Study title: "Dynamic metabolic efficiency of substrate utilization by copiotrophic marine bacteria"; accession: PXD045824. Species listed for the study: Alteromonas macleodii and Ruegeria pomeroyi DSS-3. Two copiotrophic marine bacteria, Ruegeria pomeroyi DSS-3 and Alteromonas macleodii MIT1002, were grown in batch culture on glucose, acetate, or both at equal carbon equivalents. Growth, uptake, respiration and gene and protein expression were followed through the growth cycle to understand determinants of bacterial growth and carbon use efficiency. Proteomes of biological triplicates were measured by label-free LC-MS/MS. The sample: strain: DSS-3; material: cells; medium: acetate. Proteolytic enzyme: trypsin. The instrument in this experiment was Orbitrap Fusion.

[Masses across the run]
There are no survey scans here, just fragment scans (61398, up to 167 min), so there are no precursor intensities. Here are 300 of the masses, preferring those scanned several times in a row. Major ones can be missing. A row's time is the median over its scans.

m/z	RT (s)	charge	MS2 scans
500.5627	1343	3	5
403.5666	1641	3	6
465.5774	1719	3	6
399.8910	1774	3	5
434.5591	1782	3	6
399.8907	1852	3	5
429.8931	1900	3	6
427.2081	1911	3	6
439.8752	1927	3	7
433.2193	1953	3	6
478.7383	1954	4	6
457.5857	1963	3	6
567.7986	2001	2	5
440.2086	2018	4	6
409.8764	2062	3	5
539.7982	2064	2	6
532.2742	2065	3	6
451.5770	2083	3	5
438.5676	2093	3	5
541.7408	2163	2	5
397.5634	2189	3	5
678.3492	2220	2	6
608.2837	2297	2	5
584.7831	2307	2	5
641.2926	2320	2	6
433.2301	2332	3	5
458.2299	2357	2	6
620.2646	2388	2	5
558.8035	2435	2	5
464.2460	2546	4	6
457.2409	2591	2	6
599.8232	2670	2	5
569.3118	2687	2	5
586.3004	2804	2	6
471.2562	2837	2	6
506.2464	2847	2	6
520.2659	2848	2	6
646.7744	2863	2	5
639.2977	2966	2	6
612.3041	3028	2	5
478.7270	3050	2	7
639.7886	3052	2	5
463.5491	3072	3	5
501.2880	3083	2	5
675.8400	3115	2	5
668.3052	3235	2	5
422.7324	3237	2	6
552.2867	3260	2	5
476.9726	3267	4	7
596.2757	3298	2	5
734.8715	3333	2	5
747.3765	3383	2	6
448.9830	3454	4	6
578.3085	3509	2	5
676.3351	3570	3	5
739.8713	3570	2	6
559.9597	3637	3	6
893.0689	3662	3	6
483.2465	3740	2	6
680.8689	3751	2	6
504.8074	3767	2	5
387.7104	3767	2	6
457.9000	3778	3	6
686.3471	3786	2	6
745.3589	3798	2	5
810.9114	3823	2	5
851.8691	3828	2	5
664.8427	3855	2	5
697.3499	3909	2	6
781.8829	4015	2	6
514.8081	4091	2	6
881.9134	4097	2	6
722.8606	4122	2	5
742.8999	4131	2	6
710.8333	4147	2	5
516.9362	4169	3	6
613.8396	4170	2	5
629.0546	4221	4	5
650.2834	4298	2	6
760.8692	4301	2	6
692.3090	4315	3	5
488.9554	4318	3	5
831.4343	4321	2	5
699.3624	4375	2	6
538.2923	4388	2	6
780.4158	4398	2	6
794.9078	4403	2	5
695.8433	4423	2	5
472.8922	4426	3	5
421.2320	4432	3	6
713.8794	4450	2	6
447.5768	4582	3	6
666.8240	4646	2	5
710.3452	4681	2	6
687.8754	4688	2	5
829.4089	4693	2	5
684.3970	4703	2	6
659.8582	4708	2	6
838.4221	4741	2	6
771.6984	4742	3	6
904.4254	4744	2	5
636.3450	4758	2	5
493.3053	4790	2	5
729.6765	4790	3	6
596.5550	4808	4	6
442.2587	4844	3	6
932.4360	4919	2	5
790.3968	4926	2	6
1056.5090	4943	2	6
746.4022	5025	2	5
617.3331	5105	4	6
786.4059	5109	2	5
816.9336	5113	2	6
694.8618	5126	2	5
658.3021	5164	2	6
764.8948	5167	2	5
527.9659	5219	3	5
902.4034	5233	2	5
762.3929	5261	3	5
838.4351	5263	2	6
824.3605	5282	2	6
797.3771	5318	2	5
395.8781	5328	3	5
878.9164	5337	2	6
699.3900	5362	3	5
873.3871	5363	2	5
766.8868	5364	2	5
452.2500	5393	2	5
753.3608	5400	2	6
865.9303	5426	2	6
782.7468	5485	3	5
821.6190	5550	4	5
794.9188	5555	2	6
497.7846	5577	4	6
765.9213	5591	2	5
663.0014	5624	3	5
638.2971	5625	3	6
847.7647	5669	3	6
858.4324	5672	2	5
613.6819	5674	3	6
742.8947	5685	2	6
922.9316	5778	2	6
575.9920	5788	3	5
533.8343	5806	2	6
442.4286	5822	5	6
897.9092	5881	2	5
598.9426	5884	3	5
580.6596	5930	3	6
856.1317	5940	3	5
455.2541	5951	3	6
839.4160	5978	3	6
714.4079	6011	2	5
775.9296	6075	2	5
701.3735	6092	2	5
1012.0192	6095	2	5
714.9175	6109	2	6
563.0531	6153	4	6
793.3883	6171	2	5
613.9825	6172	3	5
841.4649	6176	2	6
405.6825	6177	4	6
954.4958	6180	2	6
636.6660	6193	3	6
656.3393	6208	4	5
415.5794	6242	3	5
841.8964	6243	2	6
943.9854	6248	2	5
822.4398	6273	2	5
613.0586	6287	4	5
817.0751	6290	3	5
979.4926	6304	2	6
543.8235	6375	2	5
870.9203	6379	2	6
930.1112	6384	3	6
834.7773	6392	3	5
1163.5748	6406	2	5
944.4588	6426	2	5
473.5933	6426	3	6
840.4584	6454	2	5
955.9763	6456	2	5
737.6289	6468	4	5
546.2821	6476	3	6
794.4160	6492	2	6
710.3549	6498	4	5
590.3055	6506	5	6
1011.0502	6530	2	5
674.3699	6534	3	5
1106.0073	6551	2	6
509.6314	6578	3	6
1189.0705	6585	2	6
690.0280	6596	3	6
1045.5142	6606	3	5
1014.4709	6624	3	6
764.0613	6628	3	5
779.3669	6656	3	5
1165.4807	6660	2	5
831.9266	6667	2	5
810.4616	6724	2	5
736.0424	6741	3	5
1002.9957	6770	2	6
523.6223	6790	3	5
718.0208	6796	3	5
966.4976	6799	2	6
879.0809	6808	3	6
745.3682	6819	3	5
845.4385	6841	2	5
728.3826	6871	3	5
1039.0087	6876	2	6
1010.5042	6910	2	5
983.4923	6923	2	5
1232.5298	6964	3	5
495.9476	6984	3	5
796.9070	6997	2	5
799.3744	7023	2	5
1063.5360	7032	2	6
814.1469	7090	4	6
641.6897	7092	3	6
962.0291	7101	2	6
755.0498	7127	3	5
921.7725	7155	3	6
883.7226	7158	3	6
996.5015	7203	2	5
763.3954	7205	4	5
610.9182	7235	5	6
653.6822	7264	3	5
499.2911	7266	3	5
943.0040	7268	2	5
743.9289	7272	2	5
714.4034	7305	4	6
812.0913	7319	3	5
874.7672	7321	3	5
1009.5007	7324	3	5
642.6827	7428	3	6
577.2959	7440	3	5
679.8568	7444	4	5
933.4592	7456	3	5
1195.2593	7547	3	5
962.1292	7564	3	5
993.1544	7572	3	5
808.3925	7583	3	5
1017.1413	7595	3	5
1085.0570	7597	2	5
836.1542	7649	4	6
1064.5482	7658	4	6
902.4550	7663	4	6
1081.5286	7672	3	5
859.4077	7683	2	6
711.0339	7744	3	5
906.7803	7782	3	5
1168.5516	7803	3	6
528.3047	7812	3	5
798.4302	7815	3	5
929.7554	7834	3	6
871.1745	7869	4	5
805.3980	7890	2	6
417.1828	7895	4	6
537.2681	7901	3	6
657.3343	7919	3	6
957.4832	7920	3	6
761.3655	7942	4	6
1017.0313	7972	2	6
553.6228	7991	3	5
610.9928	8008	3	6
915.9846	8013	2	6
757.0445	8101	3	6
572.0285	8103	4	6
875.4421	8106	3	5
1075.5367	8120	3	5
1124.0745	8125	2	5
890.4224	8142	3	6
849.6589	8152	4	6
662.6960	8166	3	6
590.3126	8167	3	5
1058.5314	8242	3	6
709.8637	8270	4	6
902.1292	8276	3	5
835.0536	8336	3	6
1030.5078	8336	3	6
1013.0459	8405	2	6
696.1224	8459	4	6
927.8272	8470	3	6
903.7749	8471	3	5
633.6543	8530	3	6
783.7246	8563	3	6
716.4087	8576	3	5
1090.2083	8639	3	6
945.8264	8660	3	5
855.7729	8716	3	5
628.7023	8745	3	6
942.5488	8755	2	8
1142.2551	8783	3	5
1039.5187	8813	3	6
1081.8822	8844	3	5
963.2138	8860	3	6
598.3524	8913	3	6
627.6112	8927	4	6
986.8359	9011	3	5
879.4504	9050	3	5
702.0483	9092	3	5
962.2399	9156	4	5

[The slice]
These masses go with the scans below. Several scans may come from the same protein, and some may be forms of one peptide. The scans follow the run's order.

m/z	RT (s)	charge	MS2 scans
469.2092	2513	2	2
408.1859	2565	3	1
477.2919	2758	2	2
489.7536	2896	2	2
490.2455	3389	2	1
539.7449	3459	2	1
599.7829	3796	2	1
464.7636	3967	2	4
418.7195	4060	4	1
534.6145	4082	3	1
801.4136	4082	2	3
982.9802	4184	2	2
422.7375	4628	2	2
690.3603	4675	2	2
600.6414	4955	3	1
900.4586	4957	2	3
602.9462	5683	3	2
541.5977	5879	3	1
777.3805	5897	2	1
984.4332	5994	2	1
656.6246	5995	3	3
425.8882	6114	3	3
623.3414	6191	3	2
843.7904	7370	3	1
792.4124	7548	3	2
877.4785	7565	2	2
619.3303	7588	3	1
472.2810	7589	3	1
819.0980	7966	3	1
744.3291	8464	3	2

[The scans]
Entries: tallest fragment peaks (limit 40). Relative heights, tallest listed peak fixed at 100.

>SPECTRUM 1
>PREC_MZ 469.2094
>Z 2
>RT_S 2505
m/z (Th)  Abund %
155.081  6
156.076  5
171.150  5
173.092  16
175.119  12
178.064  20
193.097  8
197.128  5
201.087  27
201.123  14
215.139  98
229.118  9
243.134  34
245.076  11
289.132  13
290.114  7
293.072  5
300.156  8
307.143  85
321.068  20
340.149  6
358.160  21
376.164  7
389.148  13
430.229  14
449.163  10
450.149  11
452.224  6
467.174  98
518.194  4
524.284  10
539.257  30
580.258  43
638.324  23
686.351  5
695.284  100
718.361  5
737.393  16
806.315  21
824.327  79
What each peak is:
y2 +C[+57.0215]K: 307.14
y3 +C[+57.0215]: 467.17
y4 +I: 580.26
y5 +D: 695.28
y6 +E: 824.33
b2 +IE: 243.13
b3 +D: 358.16
y2-18: 289.13
y2-17: 290.11
y3-18: 449.16
y3-17: 450.15
y6-18: 806.32
b3-18: 340.15
a2: 215.14
int DI-28: 201.12
int DI: 229.12
int ED: 245.08
int C[+57.0215]C[+57.0215]-28: 293.07
int C[+57.0215]C[+57.0215]: 321.07
int DIC[+57.0215]: 389.15
int EDIC[+57.0215]: 518.19
Sequence: IEDIC[+57.0215]C[+57.0215]K [0.99]
Protein: FeS assembly protein SufD (SPO2017, Q5LRV6)

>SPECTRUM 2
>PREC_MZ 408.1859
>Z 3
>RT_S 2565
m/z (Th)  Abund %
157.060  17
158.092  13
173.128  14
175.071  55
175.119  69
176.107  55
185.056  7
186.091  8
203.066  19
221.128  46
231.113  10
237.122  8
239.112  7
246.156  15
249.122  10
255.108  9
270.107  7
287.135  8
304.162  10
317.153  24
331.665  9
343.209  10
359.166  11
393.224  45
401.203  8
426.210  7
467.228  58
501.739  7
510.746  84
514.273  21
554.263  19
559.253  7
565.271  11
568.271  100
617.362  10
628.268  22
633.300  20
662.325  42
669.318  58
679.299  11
What each peak is:
y1 +R: 175.12
y2 +A: 246.16
y3 +F: 393.22
y5 +GD: 565.27
y6 +P: 662.33
y6^2: 331.67
y8^2 +DR: 467.23
y9^2 +S: 510.75
y10^2 +S: 554.26
b2 +DS: 203.07
y1-17: 158.09
y7-17^2: 401.20
y9-18^2: 501.74
b2-18: 185.06
a2: 175.07
int PGD: 270.11
int SDR: 359.17
int DRPG: 426.21
Sequence: DSSDRPGDFAR [0.99]
Protein: Dihydroorotate dehydrogenase (quinone) (pyrD, Q5LPE1)

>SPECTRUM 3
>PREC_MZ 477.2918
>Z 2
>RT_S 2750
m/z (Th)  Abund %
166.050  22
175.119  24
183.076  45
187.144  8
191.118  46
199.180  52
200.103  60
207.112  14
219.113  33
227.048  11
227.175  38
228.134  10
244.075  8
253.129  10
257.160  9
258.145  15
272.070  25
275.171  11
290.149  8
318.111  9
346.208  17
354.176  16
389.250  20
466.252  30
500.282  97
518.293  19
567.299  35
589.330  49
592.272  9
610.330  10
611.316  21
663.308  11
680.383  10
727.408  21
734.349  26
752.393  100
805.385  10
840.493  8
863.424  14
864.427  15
What each peak is:
y2 +QK: 275.17
y3 +A: 346.21
y5 +PG: 500.28
y7 +VQ: 727.41
y8 +L: 840.49
b2 +IL: 227.18
y2-18: 257.16
y2-17: 258.15
y6-17: 611.32
a2: 199.18
int QPGA: 354.18
Sequence: ILVQPGAQK [0.99]
Protein: FeS assembly protein SufD (SPO2017, Q5LRV6)
Likely interfering peptide: AQYAETIR, charge 2, m/z 476.25; its peaks: y1 175.12, b2 200.10, y3 389.25, y4 518.29, y5 589.33, y6 752.39

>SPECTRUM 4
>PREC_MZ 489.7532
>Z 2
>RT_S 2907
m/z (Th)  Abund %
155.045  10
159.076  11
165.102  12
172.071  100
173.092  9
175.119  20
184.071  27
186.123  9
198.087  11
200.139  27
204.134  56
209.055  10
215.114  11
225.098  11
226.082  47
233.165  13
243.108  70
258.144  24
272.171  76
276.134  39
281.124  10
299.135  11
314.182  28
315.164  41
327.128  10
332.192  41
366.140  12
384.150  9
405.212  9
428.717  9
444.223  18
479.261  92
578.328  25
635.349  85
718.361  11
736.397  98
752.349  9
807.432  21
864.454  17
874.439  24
What each peak is:
y2 +GK: 204.13
y3 +Q: 332.19
y4 +F: 479.26
y5 +V: 578.33
y6 +G: 635.35
y7 +T: 736.40
y8 +A: 807.43
y9 +G: 864.45
b2 +NG: 172.07
b3 +A: 243.11
y2-18: 186.12
y3-18: 314.18
y3-17: 315.16
b2-17: 155.05
b3-18: 225.10
b3-17: 226.08
b4-17: 327.13
b5-17: 384.15
a3: 215.11
int TG: 159.08
int AT: 173.09
int TGV: 258.14
int FQ: 276.13
int TGVF: 405.21
Sequence: NGATGVFQGK [0.99]
Protein: FeS assembly protein SufD (SPO2017, Q5LRV6)

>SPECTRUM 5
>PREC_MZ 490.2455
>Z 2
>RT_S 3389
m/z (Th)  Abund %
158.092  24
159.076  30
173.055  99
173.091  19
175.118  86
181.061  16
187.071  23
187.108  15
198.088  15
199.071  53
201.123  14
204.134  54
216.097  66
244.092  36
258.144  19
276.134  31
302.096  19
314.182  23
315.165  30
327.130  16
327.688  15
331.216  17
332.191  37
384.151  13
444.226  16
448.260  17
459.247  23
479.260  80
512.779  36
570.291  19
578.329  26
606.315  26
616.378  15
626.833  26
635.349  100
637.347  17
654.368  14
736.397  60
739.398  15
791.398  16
Compared with scan 4, this peptide measures about 0.98 Da heavier. The peaks in common include that scan's y2, y3, y4, y5, y6 and y7. Shifted by that mass: scan 4's b2 to 173.06, b3 to 244.09.
What each peak is:
y2 +GK: 204.13
y3 +Q: 332.19
y4 +F: 479.26
y5 +V: 578.33
y6 +G: 635.35
y7 +T: 736.40
b2 +N[+0.9840]G: 173.06
b3 +A: 244.09
y2-17: 187.11
y3-18: 314.18
y3-17: 315.17
b4-18: 327.13
b5-18: 384.15
a3: 216.10
int TG: 159.08
int AT: 173.09
int TGV: 258.14
int FQ: 276.13
Sequence: N[+0.9840]GATGVFQGK [0.99]
Protein: FeS assembly protein SufD (SPO2017, Q5LRV6)

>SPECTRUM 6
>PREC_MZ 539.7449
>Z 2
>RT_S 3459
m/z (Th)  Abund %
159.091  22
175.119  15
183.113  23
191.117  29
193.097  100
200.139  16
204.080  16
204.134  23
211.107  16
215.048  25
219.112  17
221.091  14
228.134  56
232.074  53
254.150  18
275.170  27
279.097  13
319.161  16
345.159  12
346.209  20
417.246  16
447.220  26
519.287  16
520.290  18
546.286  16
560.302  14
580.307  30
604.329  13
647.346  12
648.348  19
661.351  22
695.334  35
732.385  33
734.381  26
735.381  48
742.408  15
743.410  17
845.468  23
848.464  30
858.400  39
What each peak is:
y3 +GAK: 275.17
y4 +A: 346.21
y5 +A: 417.25
y6 +Y: 580.31
y7 +D: 695.33
y8 +Y: 858.40
b2 +GY: 221.09
y2-18: 200.14
a2: 193.10
Sequence: GYYDYAAGAK [0.99]
Protein: Enoyl-CoA hydratase/isomerase/3-hydroxyacyl-CoA dehydrogenase (SPO0772, Q5LVD0)

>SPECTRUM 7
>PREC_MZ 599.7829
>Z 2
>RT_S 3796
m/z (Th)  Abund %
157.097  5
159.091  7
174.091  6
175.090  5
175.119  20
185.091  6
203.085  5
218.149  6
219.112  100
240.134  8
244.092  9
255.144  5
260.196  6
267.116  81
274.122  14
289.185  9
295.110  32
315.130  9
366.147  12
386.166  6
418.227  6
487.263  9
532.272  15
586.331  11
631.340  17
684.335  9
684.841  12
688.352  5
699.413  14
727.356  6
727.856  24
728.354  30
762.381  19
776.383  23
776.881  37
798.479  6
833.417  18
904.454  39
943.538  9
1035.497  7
What each peak is:
y2 +AK: 218.15
y3 +A: 289.19
y4 +E: 418.23
y5 +N: 532.27
y6 +V: 631.34
y7 +M: 762.38
y8 +A: 833.42
y9 +A: 904.45
y10 +M: 1035.50
b2 +YM: 295.11
b3 +A: 366.15
a2: 267.12
int MAA: 274.12
int NEA: 315.13
int NEAA: 386.17
Sequence: YMAAMVNEAAK [0.99]
Protein: Enoyl-CoA hydratase/isomerase/3-hydroxyacyl-CoA dehydrogenase (SPO0772, Q5LVD0)

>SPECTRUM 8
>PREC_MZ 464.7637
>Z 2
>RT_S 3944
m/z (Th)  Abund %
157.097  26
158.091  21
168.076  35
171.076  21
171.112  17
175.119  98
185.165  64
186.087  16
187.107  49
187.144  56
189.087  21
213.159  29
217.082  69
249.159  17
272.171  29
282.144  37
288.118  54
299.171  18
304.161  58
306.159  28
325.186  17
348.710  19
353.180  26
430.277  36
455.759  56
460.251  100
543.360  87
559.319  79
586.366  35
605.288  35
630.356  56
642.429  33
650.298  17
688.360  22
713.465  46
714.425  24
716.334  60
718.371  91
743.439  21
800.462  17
What each peak is:
y1 +R: 175.12
y4 +GLD: 460.25
y5 +V: 559.32
y6 +A: 630.36
y7 +L: 743.44
y8 +G: 800.46
b2 +QG: 186.09
b3 +L: 299.17
b2-18: 168.08
b3-17: 282.14
b4-17: 353.18
a2: 158.09
p-18^2: 455.76
Sequence: QGLAVGLDR [0.99]
Protein: Enoyl-CoA hydratase/isomerase/3-hydroxyacyl-CoA dehydrogenase (SPO0772, Q5LVD0)

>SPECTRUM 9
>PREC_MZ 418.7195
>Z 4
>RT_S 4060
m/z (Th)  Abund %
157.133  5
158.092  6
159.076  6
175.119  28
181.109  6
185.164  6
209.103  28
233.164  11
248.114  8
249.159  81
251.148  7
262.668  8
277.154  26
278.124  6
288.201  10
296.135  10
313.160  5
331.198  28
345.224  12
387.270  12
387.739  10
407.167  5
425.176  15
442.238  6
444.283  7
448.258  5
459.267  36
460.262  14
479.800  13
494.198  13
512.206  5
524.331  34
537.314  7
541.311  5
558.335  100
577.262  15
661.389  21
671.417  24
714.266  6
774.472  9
What each peak is:
y1 +R: 175.12
y2 +I: 288.20
y3 +V: 387.27
y4 +H: 524.33
y4^2: 262.67
y5 +H: 661.39
y5^2: 331.20
y6 +L: 774.47
y6^2: 387.74
y7^2 +L: 444.28
y8^2 +A: 479.80
y9^2 +D: 537.31
b2 +HA: 209.10
b3 +S: 296.14
b4 +E: 425.18
b5 +S: 512.21
b7 +SD: 714.27
y1-17: 158.09
b3-18: 278.12
b4-18: 407.17
b5-18: 494.20
a2: 181.11
int AS: 159.08
int LH: 251.15
Sequence: HASESSDALLHHVIR [0.99]
Protein: FeS assembly protein SufD (SPO2017, Q5LRV6)
Likely interfering peptide: YLVNGLR, charge 2, m/z 417.74; its peaks: b2 277.15, y3 345.22, y4 459.27, y5 558.34, y6 671.42

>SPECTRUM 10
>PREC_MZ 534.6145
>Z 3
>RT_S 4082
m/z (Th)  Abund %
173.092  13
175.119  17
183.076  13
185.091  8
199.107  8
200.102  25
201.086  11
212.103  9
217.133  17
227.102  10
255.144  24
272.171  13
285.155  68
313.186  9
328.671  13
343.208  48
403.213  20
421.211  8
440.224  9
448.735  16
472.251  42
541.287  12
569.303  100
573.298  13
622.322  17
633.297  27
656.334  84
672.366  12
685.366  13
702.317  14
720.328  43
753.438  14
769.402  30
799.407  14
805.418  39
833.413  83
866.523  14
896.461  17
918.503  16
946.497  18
What each peak is:
y1 +R: 175.12
y2 +P: 272.17
y3 +A: 343.21
y4 +E: 472.25
y5 +P: 569.30
y5^2: 285.16
y6 +S: 656.33
y6^2: 328.67
b5: 633.30
b6 +S: 720.33
b7 +L: 833.41
b8 +I: 946.50
y2-17: 255.14
b6-18: 702.32
a7: 805.42
a8: 918.50
int EA-28: 173.09
int EA-18: 183.08
int SP: 185.09
int PE-28: 199.11
int EA: 201.09
int PE: 227.10
Sequence: YTRPDSLISPEAPR [0.99]
Protein: FeS assembly protein SufD (SPO2017, Q5LRV6)

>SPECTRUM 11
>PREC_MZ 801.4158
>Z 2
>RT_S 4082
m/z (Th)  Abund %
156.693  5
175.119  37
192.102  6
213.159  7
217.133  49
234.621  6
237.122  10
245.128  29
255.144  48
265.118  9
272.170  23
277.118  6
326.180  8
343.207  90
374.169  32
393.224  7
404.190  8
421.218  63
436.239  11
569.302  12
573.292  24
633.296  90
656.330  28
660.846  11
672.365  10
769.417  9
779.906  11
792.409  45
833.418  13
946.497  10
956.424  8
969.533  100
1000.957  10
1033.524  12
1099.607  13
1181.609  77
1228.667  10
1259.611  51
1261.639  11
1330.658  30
The same neutral mass as scan 10, in a different charge state and at about the same time. Shared peaks include that scan's b5, b7, b8, y1, y2, y3, y5 and y6.
What each peak is:
y1 +R: 175.12
y2 +P: 272.17
y3 +A: 343.21
y5 +PE: 569.30
y6 +S: 656.33
y7 +I: 769.42
y9 +SL: 969.53
y11 +PD: 1181.61
b2 +YT: 265.12
b3 +R: 421.22
b5 +PD: 633.30
b7 +SL: 833.42
b8 +I: 946.50
b9 +S: 1033.52
b11 +PE: 1259.61
b12 +A: 1330.66
y2-17: 255.14
y3-17: 326.18
y12-17^2: 660.85
b3-17: 404.19
a2: 237.12
a3: 393.22
p-18^2: 792.41
Sequence: YTRPDSLISPEAPR [0.99]
Protein: FeS assembly protein SufD (SPO2017, Q5LRV6)

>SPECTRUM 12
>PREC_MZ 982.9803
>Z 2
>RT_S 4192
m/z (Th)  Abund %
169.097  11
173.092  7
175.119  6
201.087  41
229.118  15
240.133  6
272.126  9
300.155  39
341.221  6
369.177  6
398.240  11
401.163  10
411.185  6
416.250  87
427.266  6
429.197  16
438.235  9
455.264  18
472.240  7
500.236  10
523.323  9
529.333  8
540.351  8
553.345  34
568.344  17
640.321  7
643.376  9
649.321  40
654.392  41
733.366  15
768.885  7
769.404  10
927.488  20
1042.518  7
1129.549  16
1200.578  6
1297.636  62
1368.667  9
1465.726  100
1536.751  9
What each peak is: none
Sequence: not identified

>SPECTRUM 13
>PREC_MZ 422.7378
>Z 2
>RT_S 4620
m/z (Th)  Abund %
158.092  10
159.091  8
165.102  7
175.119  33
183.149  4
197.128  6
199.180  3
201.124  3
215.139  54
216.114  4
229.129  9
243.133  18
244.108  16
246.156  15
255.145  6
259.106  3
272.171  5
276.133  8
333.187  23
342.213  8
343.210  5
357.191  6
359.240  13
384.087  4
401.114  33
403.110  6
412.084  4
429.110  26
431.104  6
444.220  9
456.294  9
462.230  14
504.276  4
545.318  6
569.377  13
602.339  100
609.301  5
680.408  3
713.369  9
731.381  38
What each peak is:
y1 +R: 175.12
y2 +A: 246.16
y3 +L: 359.24
y4 +W: 545.32
y5 +G: 602.34
y6 +E: 731.38
b2 +LE: 243.13
y1-17: 158.09
y2-17: 229.13
y3-17: 342.21
y6-18: 713.37
y6-18^2: 357.19
a2: 215.14
int GW-28: 216.11
int GW: 244.11
Imm-W: 159.09
Sequence: LEGWLAR [0.99]
Protein: FeS assembly protein SufD (SPO2017, Q5LRV6)

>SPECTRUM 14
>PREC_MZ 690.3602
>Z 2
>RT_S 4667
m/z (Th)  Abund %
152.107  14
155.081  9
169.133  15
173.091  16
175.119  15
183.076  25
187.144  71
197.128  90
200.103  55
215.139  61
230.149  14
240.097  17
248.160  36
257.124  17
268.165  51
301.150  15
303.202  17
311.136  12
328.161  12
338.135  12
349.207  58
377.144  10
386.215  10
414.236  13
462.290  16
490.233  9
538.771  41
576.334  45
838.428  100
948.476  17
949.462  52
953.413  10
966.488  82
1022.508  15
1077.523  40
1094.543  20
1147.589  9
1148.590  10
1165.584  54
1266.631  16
What each peak is:
y2 +TK: 248.16
y3 +T: 349.21
y4 +L: 462.29
y5 +N: 576.33
y7 +FD: 838.43
y8 +Q: 966.49
y9 +Q: 1094.54
y10 +A: 1165.58
y11 +T: 1266.63
b2 +LT: 215.14
b4 +AQ: 414.24
y2-18: 230.15
y8-18: 948.48
y8-17: 949.46
y9-17: 1077.52
y9-18^2: 538.77
b2-18: 197.13
b3-18: 268.17
a2: 187.14
int TA-18: 155.08
int TA: 173.09
int AQ: 200.10
int QQ: 257.12
int TAQ: 301.15
int AQQ: 328.16
int FDN: 377.14
Sequence: LTAQQFDNLTTK [0.99]
Protein: Enoyl-CoA hydratase/isomerase/3-hydroxyacyl-CoA dehydrogenase (SPO0772, Q5LVD0)

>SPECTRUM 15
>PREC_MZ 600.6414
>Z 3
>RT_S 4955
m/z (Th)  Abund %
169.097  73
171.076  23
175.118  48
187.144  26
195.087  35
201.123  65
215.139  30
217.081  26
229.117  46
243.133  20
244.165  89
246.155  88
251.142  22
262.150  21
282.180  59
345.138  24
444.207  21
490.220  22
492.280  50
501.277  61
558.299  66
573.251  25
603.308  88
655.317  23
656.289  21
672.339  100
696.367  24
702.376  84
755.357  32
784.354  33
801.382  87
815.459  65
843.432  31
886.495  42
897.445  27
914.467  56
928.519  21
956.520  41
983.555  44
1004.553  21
What each peak is:
y1 +R: 175.12
y2 +S: 262.15
y5 +PAA: 501.28
y5^2: 251.14
y6 +G: 558.30
y7 +N: 672.34
y8 +E: 801.38
y9 +L: 914.47
b2 +VE: 229.12
b5 +SGA: 444.21
b6 +E: 573.25
y7-17: 655.32
y8-17: 784.35
y9-17: 897.45
b8-18: 755.36
a2: 201.12
int PA: 169.10
int TI-28: 187.14
int TI: 215.14
int ES: 217.08
int LE: 243.13
int ESGA: 345.14
Sequence: VESGAEVTILENGPAASR [0.99]
Protein: FeS assembly protein SufD (SPO2017, Q5LRV6)

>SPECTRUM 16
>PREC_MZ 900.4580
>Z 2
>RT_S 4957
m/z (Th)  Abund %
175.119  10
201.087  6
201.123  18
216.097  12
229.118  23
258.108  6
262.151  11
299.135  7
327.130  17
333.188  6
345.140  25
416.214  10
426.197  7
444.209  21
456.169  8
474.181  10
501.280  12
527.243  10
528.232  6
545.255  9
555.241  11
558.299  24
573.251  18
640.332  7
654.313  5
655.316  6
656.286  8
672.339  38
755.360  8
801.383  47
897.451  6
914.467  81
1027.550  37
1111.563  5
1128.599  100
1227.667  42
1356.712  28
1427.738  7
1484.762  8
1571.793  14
Same neutral mass as scan 15, in a different charge state and at about the same time. Shared peaks include that scan's b6, y1, y2, y5, y6, y7, y8 and y9.
What each peak is:
y1 +R: 175.12
y2 +S: 262.15
y3 +A: 333.19
y5 +PA: 501.28
y6 +G: 558.30
y7 +N: 672.34
y8 +E: 801.38
y9 +L: 914.47
y10 +I: 1027.55
y12 +VT: 1227.67
y13 +E: 1356.71
y14 +A: 1427.74
y15 +G: 1484.76
y16 +S: 1571.79
b2 +VE: 229.12
b5 +SGA: 444.21
b6 +E: 573.25
y7-17: 655.32
y11-17: 1111.56
b5-18: 426.20
b6-18: 555.24
b7-18: 654.31
b8-18: 755.36
a2: 201.12
a5: 416.21
a6: 545.26
int AE: 201.09
int SGA: 216.10
int GAE: 258.11
int ESGA: 345.14
Sequence: VESGAEVTILENGPAASR [0.99]
Protein: FeS assembly protein SufD (SPO2017, Q5LRV6)

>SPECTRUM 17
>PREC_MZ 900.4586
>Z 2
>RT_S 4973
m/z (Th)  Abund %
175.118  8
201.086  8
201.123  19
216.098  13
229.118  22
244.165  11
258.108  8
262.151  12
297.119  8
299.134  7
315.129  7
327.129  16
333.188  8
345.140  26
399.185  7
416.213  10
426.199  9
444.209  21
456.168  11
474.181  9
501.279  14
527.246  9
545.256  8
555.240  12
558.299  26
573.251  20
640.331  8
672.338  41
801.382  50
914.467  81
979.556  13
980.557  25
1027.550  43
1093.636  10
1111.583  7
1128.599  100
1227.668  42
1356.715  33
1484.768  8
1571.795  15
Same neutral mass as scan 15, at another charge and at about the same time. Shared peaks include that scan's b6, y1, y2, y5, y6, y7, y8 and y9.
What each peak is:
y1 +R: 175.12
y2 +S: 262.15
y3 +A: 333.19
y5 +PA: 501.28
y6 +G: 558.30
y7 +N: 672.34
y8 +E: 801.38
y9 +L: 914.47
y10 +I: 1027.55
y12 +VT: 1227.67
y13 +E: 1356.72
y15 +GA: 1484.77
y16 +S: 1571.80
b2 +VE: 229.12
b5 +SGA: 444.21
b6 +E: 573.25
y11-17: 1111.58
b5-18: 426.20
b6-18: 555.24
a2: 201.12
a5: 416.21
a6: 545.26
int AE: 201.09
int SGA: 216.10
int GAE: 258.11
int ESGA: 345.14
Sequence: VESGAEVTILENGPAASR [0.99]
Protein: FeS assembly protein SufD (SPO2017, Q5LRV6)

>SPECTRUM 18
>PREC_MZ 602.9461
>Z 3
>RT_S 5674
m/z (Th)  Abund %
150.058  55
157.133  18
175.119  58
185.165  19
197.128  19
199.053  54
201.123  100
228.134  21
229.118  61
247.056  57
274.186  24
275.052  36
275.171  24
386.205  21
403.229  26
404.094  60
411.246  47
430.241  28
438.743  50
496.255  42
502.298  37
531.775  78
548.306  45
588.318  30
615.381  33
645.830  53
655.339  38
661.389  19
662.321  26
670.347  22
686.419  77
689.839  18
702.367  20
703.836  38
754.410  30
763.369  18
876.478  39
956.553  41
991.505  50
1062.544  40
What each peak is:
y1 +R: 175.12
y2 +V: 274.19
y3 +H: 411.25
y4 +H: 548.31
y5 +L: 661.39
y8 +GGT: 876.48
y8^2: 438.74
y9 +D: 991.51
y9^2: 496.26
y10 +A: 1062.54
y10^2: 531.78
y11^2 +I: 588.32
y12^2 +D: 645.83
y13^2 +I: 702.37
b2 +C[+39.9949]M: 275.05
b3 +E: 404.09
a2: 247.06
int ID-28: 201.12
int ID: 229.12
Sequence: C[+39.9949]MEIDIADGGTLHHVR [0.75]; or anything else [0.25]
Protein: FeS assembly protein SufD (SPO2017, Q5LRV6), if the peptide is right

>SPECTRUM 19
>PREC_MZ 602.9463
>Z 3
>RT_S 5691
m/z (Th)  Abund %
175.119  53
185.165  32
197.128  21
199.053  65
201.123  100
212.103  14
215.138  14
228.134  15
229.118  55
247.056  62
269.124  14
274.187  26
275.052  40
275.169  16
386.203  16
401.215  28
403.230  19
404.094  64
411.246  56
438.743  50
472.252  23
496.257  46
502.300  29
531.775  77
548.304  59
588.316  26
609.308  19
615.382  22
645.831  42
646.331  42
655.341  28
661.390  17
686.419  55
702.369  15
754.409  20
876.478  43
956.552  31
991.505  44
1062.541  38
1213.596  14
What each peak is:
y1 +R: 175.12
y2 +V: 274.19
y3 +H: 411.25
y4 +H: 548.30
y5 +L: 661.39
y8 +GGT: 876.48
y8^2: 438.74
y9 +D: 991.51
y9^2: 496.26
y10 +A: 1062.54
y10^2: 531.78
y11^2 +I: 588.32
y12^2 +D: 645.83
y13^2 +I: 702.37
b2 +C[+39.9949]M: 275.05
b3 +E: 404.09
a2: 247.06
int TL-18: 197.13
int ID-28: 201.12
int TL: 215.14
int ID: 229.12
y12^2 13C: 646.33
Sequence: C[+39.9949]MEIDIADGGTLHHVR [0.75]; or anything else [0.25]
Protein: FeS assembly protein SufD (SPO2017, Q5LRV6), if the peptide is right

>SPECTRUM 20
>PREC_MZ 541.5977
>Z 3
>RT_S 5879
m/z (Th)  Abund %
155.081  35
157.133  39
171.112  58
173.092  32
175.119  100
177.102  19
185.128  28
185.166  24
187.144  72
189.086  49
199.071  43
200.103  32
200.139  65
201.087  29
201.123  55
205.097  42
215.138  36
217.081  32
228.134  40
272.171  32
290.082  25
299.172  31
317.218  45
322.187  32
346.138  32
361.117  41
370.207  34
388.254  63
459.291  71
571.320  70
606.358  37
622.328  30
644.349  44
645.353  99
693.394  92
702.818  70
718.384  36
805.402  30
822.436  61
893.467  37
What each peak is:
y3 +GLK: 317.22
y4 +A: 388.25
y5 +A: 459.29
y6 +F: 606.36
y7 +S: 693.39
y8 +E: 822.44
y9 +A: 893.47
b2 +AV: 171.11
b3 +Q: 299.17
b4 +A: 370.21
y8-17: 805.40
int AAG: 200.10
int AC[+57.0215]E: 361.12
Sequence: AVQAAC[+57.0215]EAESFAAGLK [0.99]
Protein: Enoyl-CoA hydratase/isomerase/3-hydroxyacyl-CoA dehydrogenase (SPO0772, Q5LVD0)

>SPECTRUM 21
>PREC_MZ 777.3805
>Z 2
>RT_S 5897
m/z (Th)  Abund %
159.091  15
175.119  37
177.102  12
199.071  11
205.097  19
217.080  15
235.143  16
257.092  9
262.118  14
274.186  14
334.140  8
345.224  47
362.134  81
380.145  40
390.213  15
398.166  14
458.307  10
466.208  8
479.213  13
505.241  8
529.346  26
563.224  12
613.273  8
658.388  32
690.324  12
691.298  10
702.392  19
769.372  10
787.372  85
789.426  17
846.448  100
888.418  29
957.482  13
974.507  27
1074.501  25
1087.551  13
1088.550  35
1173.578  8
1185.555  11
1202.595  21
What each peak is:
y1 +R: 175.12
y2 +V: 274.19
y3 +A: 345.22
y4 +I: 458.31
y5 +A: 529.35
y6 +E: 658.39
y7 +M: 789.43
y8 +G: 846.45
y9 +Q: 974.51
y10 +N: 1088.55
y11 +N: 1202.60
b2 +FG: 205.10
b4 +FN: 466.21
y9-17: 957.48
y11-17: 1185.56
b5-17: 563.22
a2: 177.10
int FN: 262.12
Sequence: FGFNNQGMEAIAVR [0.99]
Protein: Dihydroorotate dehydrogenase (quinone) (pyrD, Q5LPE1)
Likely interfering peptide: DTYVWTPGQDGWK, charge 2, m/z 776.86; its peaks: b2 217.08, b3 380.15, y3 390.21, b4 479.21, y4 505.24, y6 690.32, y7 787.37, y8 888.42, y9 1074.50

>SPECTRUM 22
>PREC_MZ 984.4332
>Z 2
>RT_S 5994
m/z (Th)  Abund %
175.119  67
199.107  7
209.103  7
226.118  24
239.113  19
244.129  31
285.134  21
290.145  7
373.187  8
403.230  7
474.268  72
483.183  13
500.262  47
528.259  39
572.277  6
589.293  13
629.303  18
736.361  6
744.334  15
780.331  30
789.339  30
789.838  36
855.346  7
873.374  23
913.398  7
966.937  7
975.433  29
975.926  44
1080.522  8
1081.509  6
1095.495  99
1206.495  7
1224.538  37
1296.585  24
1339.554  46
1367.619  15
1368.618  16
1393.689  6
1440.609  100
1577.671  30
What each peak is:
y1 +R: 175.12
y2 +D: 290.15
y3 +I: 403.23
y4 +A: 474.27
y5 +D: 589.29
y6 +F: 736.36
y9 +PMM: 1095.50
y10 +E: 1224.54
y11 +D: 1339.55
y12 +T: 1440.61
y13 +H: 1577.67
y13^2: 789.34
y15^2 +TF: 913.40
b3 +AAT: 244.13
b5 +FH: 528.26
b6 +T: 629.30
b7 +D: 744.33
b8 +E: 873.37
y13-18^2: 780.33
b3-18: 226.12
b4-18: 373.19
a5: 500.26
p-18^2: 975.43
p-17^2: 975.93
int HT: 239.11
int FH: 285.13
int HTDE: 483.18
y13^2 13C: 789.84
Sequence: AATFHTDEPMMFDAIDR [0.99]
Protein: FeS assembly protein SufD (SPO2017, Q5LRV6)

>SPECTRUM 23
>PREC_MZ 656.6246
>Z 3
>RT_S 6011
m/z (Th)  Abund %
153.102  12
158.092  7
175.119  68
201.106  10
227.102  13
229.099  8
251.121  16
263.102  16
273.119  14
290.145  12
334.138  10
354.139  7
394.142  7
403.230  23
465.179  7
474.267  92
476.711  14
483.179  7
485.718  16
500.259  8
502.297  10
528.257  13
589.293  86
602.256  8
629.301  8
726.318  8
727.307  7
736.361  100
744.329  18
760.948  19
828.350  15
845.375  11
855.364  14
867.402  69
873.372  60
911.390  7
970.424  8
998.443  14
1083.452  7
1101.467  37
The same neutral mass as scan 22, at another charge and at about the same time. Shared peaks include that scan's b7, b8, y1, y2, y3, y4, y5 and y6.
What each peak is:
y1 +R: 175.12
y2 +D: 290.15
y3 +I: 403.23
y4 +A: 474.27
y5 +D: 589.29
y6 +F: 736.36
y7 +M: 867.40
y8 +M: 998.44
b5: 528.26
b6 +T: 629.30
b7 +D: 744.33
b8 +E: 873.37
b9 +P: 970.42
b9^2: 485.72
b10 +M: 1101.47
y1-17: 158.09
y2-17: 273.12
b7-18: 726.32
b8-18: 855.36
b9-18^2: 476.71
b10-18: 1083.45
a5: 500.26
a8: 845.38
int PM-28: 201.11
int EP: 227.10
int PM: 229.10
int FD: 263.10
int FDA: 334.14
int HTD: 354.14
int MFD: 394.14
int MFDA: 465.18
int HTDE: 483.18
Sequence: AATFHTDEPMMFDAIDR [0.99]
Protein: FeS assembly protein SufD (SPO2017, Q5LRV6)

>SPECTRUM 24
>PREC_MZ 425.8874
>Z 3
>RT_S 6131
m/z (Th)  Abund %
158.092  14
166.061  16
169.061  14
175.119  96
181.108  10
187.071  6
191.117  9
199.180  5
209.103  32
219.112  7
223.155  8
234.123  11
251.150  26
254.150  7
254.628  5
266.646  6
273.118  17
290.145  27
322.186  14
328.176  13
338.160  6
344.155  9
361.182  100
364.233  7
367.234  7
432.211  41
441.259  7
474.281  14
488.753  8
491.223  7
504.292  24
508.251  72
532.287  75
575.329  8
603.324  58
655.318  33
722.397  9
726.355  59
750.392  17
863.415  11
What each peak is:
y1 +R: 175.12
y2 +D: 290.15
y3 +A: 361.18
y4 +F: 508.25
y4^2: 254.63
y5 +F: 655.32
y6 +A: 726.36
y7 +H: 863.42
y7^2: 432.21
y8^2 +I: 488.75
b2 +EG: 187.07
y1-17: 158.09
y2-17: 273.12
y3-17: 344.16
y4-17: 491.22
b2-18: 169.06
b5-18: 532.29
b5-18^2: 266.65
b6-18: 603.32
b7-18: 750.39
int HA-28: 181.11
int AF-28: 191.12
int HA: 209.10
int AF: 219.11
int IH-28: 223.16
int IH: 251.15
int IHA: 322.19
int LIH: 364.23
Sequence: EGLIHAFFADR [0.99]
Protein: Enoyl-CoA hydratase/isomerase/3-hydroxyacyl-CoA dehydrogenase (SPO0772, Q5LVD0)

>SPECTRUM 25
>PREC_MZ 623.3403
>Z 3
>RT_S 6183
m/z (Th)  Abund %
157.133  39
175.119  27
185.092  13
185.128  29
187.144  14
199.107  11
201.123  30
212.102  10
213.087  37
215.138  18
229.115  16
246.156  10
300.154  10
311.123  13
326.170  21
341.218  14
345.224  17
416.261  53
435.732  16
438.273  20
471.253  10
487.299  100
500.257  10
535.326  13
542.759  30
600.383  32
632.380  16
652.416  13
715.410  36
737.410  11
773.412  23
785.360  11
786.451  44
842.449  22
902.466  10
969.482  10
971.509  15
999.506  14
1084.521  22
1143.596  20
What each peak is:
y1 +R: 175.12
y2 +A: 246.16
y3 +V: 345.22
y4 +A: 416.26
y5 +A: 487.30
y6 +I: 600.38
y7 +D: 715.41
y8 +A: 786.45
y11 +DEI: 1143.60
y16^2: 842.45
b2 +IA: 185.13
b9: 969.48
a2: 157.13
int PD-28: 185.09
int LS: 201.12
int PD: 213.09
int IAD: 300.15
int PDL: 326.17
Sequence: IAPDLSKDEIADIAAVAR [0.99]
Protein: Dihydroorotate dehydrogenase (quinone) (pyrD, Q5LPE1)

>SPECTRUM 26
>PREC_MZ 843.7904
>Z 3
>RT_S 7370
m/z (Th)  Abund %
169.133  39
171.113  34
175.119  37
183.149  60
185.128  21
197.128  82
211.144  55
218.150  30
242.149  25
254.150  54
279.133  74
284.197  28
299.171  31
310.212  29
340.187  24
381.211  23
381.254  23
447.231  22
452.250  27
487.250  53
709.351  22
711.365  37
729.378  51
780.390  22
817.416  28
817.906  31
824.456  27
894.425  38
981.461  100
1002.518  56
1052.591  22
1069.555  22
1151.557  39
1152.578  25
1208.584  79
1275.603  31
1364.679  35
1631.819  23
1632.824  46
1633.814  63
What each peak is:
y2 +AK: 218.15
y3 +Y: 381.21
y4 +A: 452.25
y6 +EQ: 709.35
y7 +A: 780.39
y8 +N: 894.43
y9 +S: 981.46
y11 +GI: 1151.56
y12 +G: 1208.58
y14 +GV: 1364.68
b8: 729.38
b11 +IPL: 1052.59
b3-18: 254.15
b8-18: 711.37
b9-18: 824.46
int GAI: 242.15
int LIG: 284.20
Sequence: LSALTDGAIPLIGVGGISNAEQAYAK [0.90]
Protein: Dihydroorotate dehydrogenase (quinone) (pyrD, Q5LPE1)

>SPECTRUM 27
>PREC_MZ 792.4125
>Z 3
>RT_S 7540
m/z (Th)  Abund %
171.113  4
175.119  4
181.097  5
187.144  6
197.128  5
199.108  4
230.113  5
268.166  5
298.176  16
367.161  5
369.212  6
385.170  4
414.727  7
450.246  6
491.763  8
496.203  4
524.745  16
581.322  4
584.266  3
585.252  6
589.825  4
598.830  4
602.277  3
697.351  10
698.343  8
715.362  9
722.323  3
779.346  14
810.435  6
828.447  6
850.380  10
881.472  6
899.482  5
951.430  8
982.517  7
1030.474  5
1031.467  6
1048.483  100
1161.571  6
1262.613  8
What each peak is:
y1 +R: 175.12
y6: 722.32
y7 +G: 779.35
y8 +A: 850.38
y9 +T: 951.43
y10 +P: 1048.48
y10^2: 524.75
y11 +L: 1161.57
y12 +T: 1262.61
b2 +QT: 230.11
b6: 602.28
b7 +L: 715.36
b8 +L: 828.45
b9 +A: 899.48
y10-18: 1030.47
b4-17: 385.17
b6-18: 584.27
b6-17: 585.25
b7-18: 697.35
b8-18: 810.44
b9-18: 881.47
b10-18: 982.52
int PT-28: 171.11
int PT-18: 181.10
int PT: 199.11
Sequence: QTATEALLATLTLPTAGC[+57.0215]TQSAR [0.99]
Protein: FeS assembly protein SufD (SPO2017, Q5LRV6)

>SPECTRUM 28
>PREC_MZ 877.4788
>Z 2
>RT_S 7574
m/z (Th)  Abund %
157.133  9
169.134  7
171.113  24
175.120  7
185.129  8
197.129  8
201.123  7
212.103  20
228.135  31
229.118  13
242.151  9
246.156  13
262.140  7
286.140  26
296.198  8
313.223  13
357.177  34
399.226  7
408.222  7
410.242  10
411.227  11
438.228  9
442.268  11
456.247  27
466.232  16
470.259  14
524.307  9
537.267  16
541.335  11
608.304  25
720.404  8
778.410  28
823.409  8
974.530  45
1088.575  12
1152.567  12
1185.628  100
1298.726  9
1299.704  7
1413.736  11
What each peak is:
y2 +DK: 262.14
y4 +GF: 466.23
y5 +A: 537.27
y6 +A: 608.30
y8 +GL: 778.41
y10 +PV: 974.53
y11 +N: 1088.58
y12 +P: 1185.63
y14 +DL: 1413.74
b2 +VA: 171.11
b3 +G: 228.14
b5 +LD: 456.25
int LA-28: 157.13
int PV-28: 169.13
int LA: 185.13
int PV: 197.13
int LD-28: 201.12
int PN: 212.10
int LD: 229.12
int AGL: 242.15
int GLD: 286.14
int AGLD: 357.18
int GLDL: 399.23
int PNPV: 408.22
Sequence: VAGLDLPNPVGLAAGFDK [0.99]
Protein: Dihydroorotate dehydrogenase (quinone) (pyrD, Q5LPE1)

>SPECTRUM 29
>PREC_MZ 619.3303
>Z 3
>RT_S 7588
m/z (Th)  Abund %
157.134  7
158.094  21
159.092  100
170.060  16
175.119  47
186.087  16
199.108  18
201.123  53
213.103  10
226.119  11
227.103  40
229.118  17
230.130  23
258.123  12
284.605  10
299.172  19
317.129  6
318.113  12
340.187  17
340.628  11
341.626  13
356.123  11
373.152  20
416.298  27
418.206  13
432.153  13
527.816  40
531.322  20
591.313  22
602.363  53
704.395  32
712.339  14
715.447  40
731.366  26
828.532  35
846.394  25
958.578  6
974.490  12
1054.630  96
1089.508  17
What each peak is:
y1 +R: 175.12
y3 +IK: 416.30
y4 +D: 531.32
y5 +A: 602.36
y6 +L: 715.45
y7 +L: 828.53
y9 +PE: 1054.63
y9^2: 527.82
b2 +WA: 258.12
b3 +D: 373.15
y1-17: 158.09
a2: 230.13
int QG: 186.09
int PE-28: 199.11
int DI-28: 201.12
int PE: 227.10
int DI: 229.12
int QGL: 299.17
int MQG: 317.13
int ADM: 318.11
int LPE: 340.19
int DMQG: 432.15
Imm-W: 159.09
Sequence: WADMQGLPELLADIKR [0.99]
Protein: Enoyl-CoA hydratase/isomerase/3-hydroxyacyl-CoA dehydrogenase (SPO0772, Q5LVD0)

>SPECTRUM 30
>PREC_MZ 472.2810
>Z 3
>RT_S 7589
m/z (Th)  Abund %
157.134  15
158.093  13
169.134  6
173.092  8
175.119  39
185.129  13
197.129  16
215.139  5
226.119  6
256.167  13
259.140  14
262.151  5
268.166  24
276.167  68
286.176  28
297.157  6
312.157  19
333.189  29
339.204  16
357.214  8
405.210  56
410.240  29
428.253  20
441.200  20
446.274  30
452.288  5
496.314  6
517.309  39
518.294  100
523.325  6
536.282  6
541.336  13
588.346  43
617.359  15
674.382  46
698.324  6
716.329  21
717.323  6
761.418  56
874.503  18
What each peak is:
y1 +R: 175.12
y2 +T: 276.17
y3 +E: 405.21
y4 +I: 518.29
y5 +V: 617.36
y6 +G: 674.38
y7 +S: 761.42
y8 +L: 874.50
b3 +AAL: 256.17
b4 +T: 357.21
b5 +A: 428.25
b6 +L: 541.34
y1-17: 158.09
y2-17: 259.14
b4-18: 339.20
b5-18: 410.24
b6-18: 523.33
int AL-28: 157.13
int TA: 173.09
int AL: 185.13
int LT-18: 197.13
int LT: 215.14
int ALT-18: 268.17
int ALT: 286.18
Sequence: AALTALLSGVIETR [0.99]
Protein: Dihydroorotate dehydrogenase (quinone) (pyrD, Q5LPE1)
Likely interfering peptide: QFPVDEIAALASR, charge 3, m/z 472.92; its peaks: y2 262.15, y3 333.19, y4 446.27, y5 517.31, y6 588.35, b6 716.33

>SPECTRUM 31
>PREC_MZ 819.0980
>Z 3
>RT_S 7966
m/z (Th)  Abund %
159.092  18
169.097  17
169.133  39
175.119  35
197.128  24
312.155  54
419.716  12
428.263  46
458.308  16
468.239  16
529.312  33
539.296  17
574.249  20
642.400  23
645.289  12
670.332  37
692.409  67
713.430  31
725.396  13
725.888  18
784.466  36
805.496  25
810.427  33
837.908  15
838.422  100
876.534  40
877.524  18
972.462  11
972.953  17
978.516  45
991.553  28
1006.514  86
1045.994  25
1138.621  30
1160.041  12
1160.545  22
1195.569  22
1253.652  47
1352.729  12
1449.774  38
What each peak is:
y1 +R: 175.12
y4 +AVL: 458.31
y6 +YA: 692.41
y7 +I: 805.50
y8 +A: 876.53
y9 +D: 991.55
y10 +F: 1138.62
y11 +D: 1253.65
y12 +V: 1352.73
y13 +P: 1449.77
y13^2: 725.40
b5: 539.30
b6 +M: 670.33
b8 +PA: 838.42
b8^2: 419.72
b9^2 +P: 468.24
b10 +A: 1006.51
a8: 810.43
a10: 978.52
int PA: 169.10
int PV-28: 169.13
int PV: 197.13
int PVD: 312.16
int PVDFD: 574.25
int PVDFDA: 645.29
Sequence: RPVGEMPAPAPVDFDAIYAAVLR [0.99]
Protein: Enoyl-CoA hydratase/isomerase/3-hydroxyacyl-CoA dehydrogenase (SPO0772, Q5LVD0)

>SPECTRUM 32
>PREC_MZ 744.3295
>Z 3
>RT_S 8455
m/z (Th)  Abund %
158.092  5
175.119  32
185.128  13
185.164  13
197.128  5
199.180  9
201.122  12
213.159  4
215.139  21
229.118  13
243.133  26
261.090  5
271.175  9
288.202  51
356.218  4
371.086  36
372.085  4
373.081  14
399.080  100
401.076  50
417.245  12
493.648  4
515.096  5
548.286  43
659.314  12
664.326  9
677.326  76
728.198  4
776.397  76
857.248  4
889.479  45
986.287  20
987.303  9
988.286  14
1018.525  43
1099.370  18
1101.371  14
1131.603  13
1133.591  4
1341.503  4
What each peak is: none
Sequence: none found

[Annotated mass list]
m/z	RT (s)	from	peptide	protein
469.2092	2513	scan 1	IEDIC[+57.0215]C[+57.0215]K	FeS assembly protein SufD (Q5LRV6)
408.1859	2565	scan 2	DSSDRPGDFAR	pyrD
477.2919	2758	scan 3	ILVQPGAQK	FeS assembly protein SufD (Q5LRV6)
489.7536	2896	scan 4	NGATGVFQGK	FeS assembly protein SufD (Q5LRV6)
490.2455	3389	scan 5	N[+0.9840]GATGVFQGK	FeS assembly protein SufD (Q5LRV6)
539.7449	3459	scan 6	GYYDYAAGAK	Enoyl-CoA hydratase/isomerase/3-hydroxyacyl-CoA dehydrogenase (Q5LVD0)
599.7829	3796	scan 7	YMAAMVNEAAK	Enoyl-CoA hydratase/isomerase/3-hydroxyacyl-CoA dehydrogenase (Q5LVD0)
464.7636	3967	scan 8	QGLAVGLDR	Enoyl-CoA hydratase/isomerase/3-hydroxyacyl-CoA dehydrogenase (Q5LVD0)
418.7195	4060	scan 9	HASESSDALLHHVIR	FeS assembly protein SufD (Q5LRV6)
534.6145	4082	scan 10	YTRPDSLISPEAPR	FeS assembly protein SufD (Q5LRV6)
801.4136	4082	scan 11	YTRPDSLISPEAPR	FeS assembly protein SufD (Q5LRV6)
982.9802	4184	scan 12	unlabelled	-
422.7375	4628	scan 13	LEGWLAR	FeS assembly protein SufD (Q5LRV6)
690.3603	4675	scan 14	LTAQQFDNLTTK	Enoyl-CoA hydratase/isomerase/3-hydroxyacyl-CoA dehydrogenase (Q5LVD0)
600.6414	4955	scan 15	VESGAEVTILENGPAASR	FeS assembly protein SufD (Q5LRV6)
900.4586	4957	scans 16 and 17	VESGAEVTILENGPAASR	FeS assembly protein SufD (Q5LRV6)
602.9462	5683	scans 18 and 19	C[+39.9949]MEIDIADGGTLHHVR (uncertain)	FeS assembly protein SufD (Q5LRV6), if the peptide is right
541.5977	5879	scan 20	AVQAAC[+57.0215]EAESFAAGLK	Enoyl-CoA hydratase/isomerase/3-hydroxyacyl-CoA dehydrogenase (Q5LVD0)
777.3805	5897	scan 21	FGFNNQGMEAIAVR	pyrD
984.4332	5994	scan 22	AATFHTDEPMMFDAIDR	FeS assembly protein SufD (Q5LRV6)
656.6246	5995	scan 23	AATFHTDEPMMFDAIDR	FeS assembly protein SufD (Q5LRV6)
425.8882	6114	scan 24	EGLIHAFFADR	Enoyl-CoA hydratase/isomerase/3-hydroxyacyl-CoA dehydrogenase (Q5LVD0)
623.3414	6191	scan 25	IAPDLSKDEIADIAAVAR	pyrD
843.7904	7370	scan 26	LSALTDGAIPLIGVGGISNAEQAYAK	pyrD
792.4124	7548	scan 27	QTATEALLATLTLPTAGC[+57.0215]TQSAR	FeS assembly protein SufD (Q5LRV6)
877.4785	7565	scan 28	VAGLDLPNPVGLAAGFDK	pyrD
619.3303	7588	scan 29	WADMQGLPELLADIKR	Enoyl-CoA hydratase/isomerase/3-hydroxyacyl-CoA dehydrogenase (Q5LVD0)
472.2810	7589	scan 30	AALTALLSGVIETR	pyrD
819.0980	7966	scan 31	RPVGEMPAPAPVDFDAIYAAVLR	Enoyl-CoA hydratase/isomerase/3-hydroxyacyl-CoA dehydrogenase (Q5LVD0)
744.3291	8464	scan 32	unlabelled	-

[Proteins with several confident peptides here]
- Scans 1, 3, 4, 5, 9, 10, 11, 13, 15, 16, 17, 22, 23 and 27: 9 peptides of FeS assembly protein SufD (SPO2017, Q5LRV6). These scans cover residues 8-30, 52-82, 110-116, 170-202, 311-329 and 418-424 of its 426 residues. Scans 18 and 19 may belong here too.
- Scans 2, 21, 25, 26, 28 and 30: 6 peptides of Dihydroorotate dehydrogenase (quinone) (pyrD, Q5LPE1). These scans cover residues 46-63, 110-123, 142-152, 183-196, 209-226 and 272-297 of its 350 residues.
- Scans 6, 7, 8, 14, 20, 24, 29 and 31: 8 peptides of Enoyl-CoA hydratase/isomerase/3-hydroxyacyl-CoA dehydrogenase (SPO0772, Q5LVD0). These scans cover residues 32-40, 196-218, 232-247, 263-273, 345-356, 563-572, 607-617 and 650-665 of its 698 residues.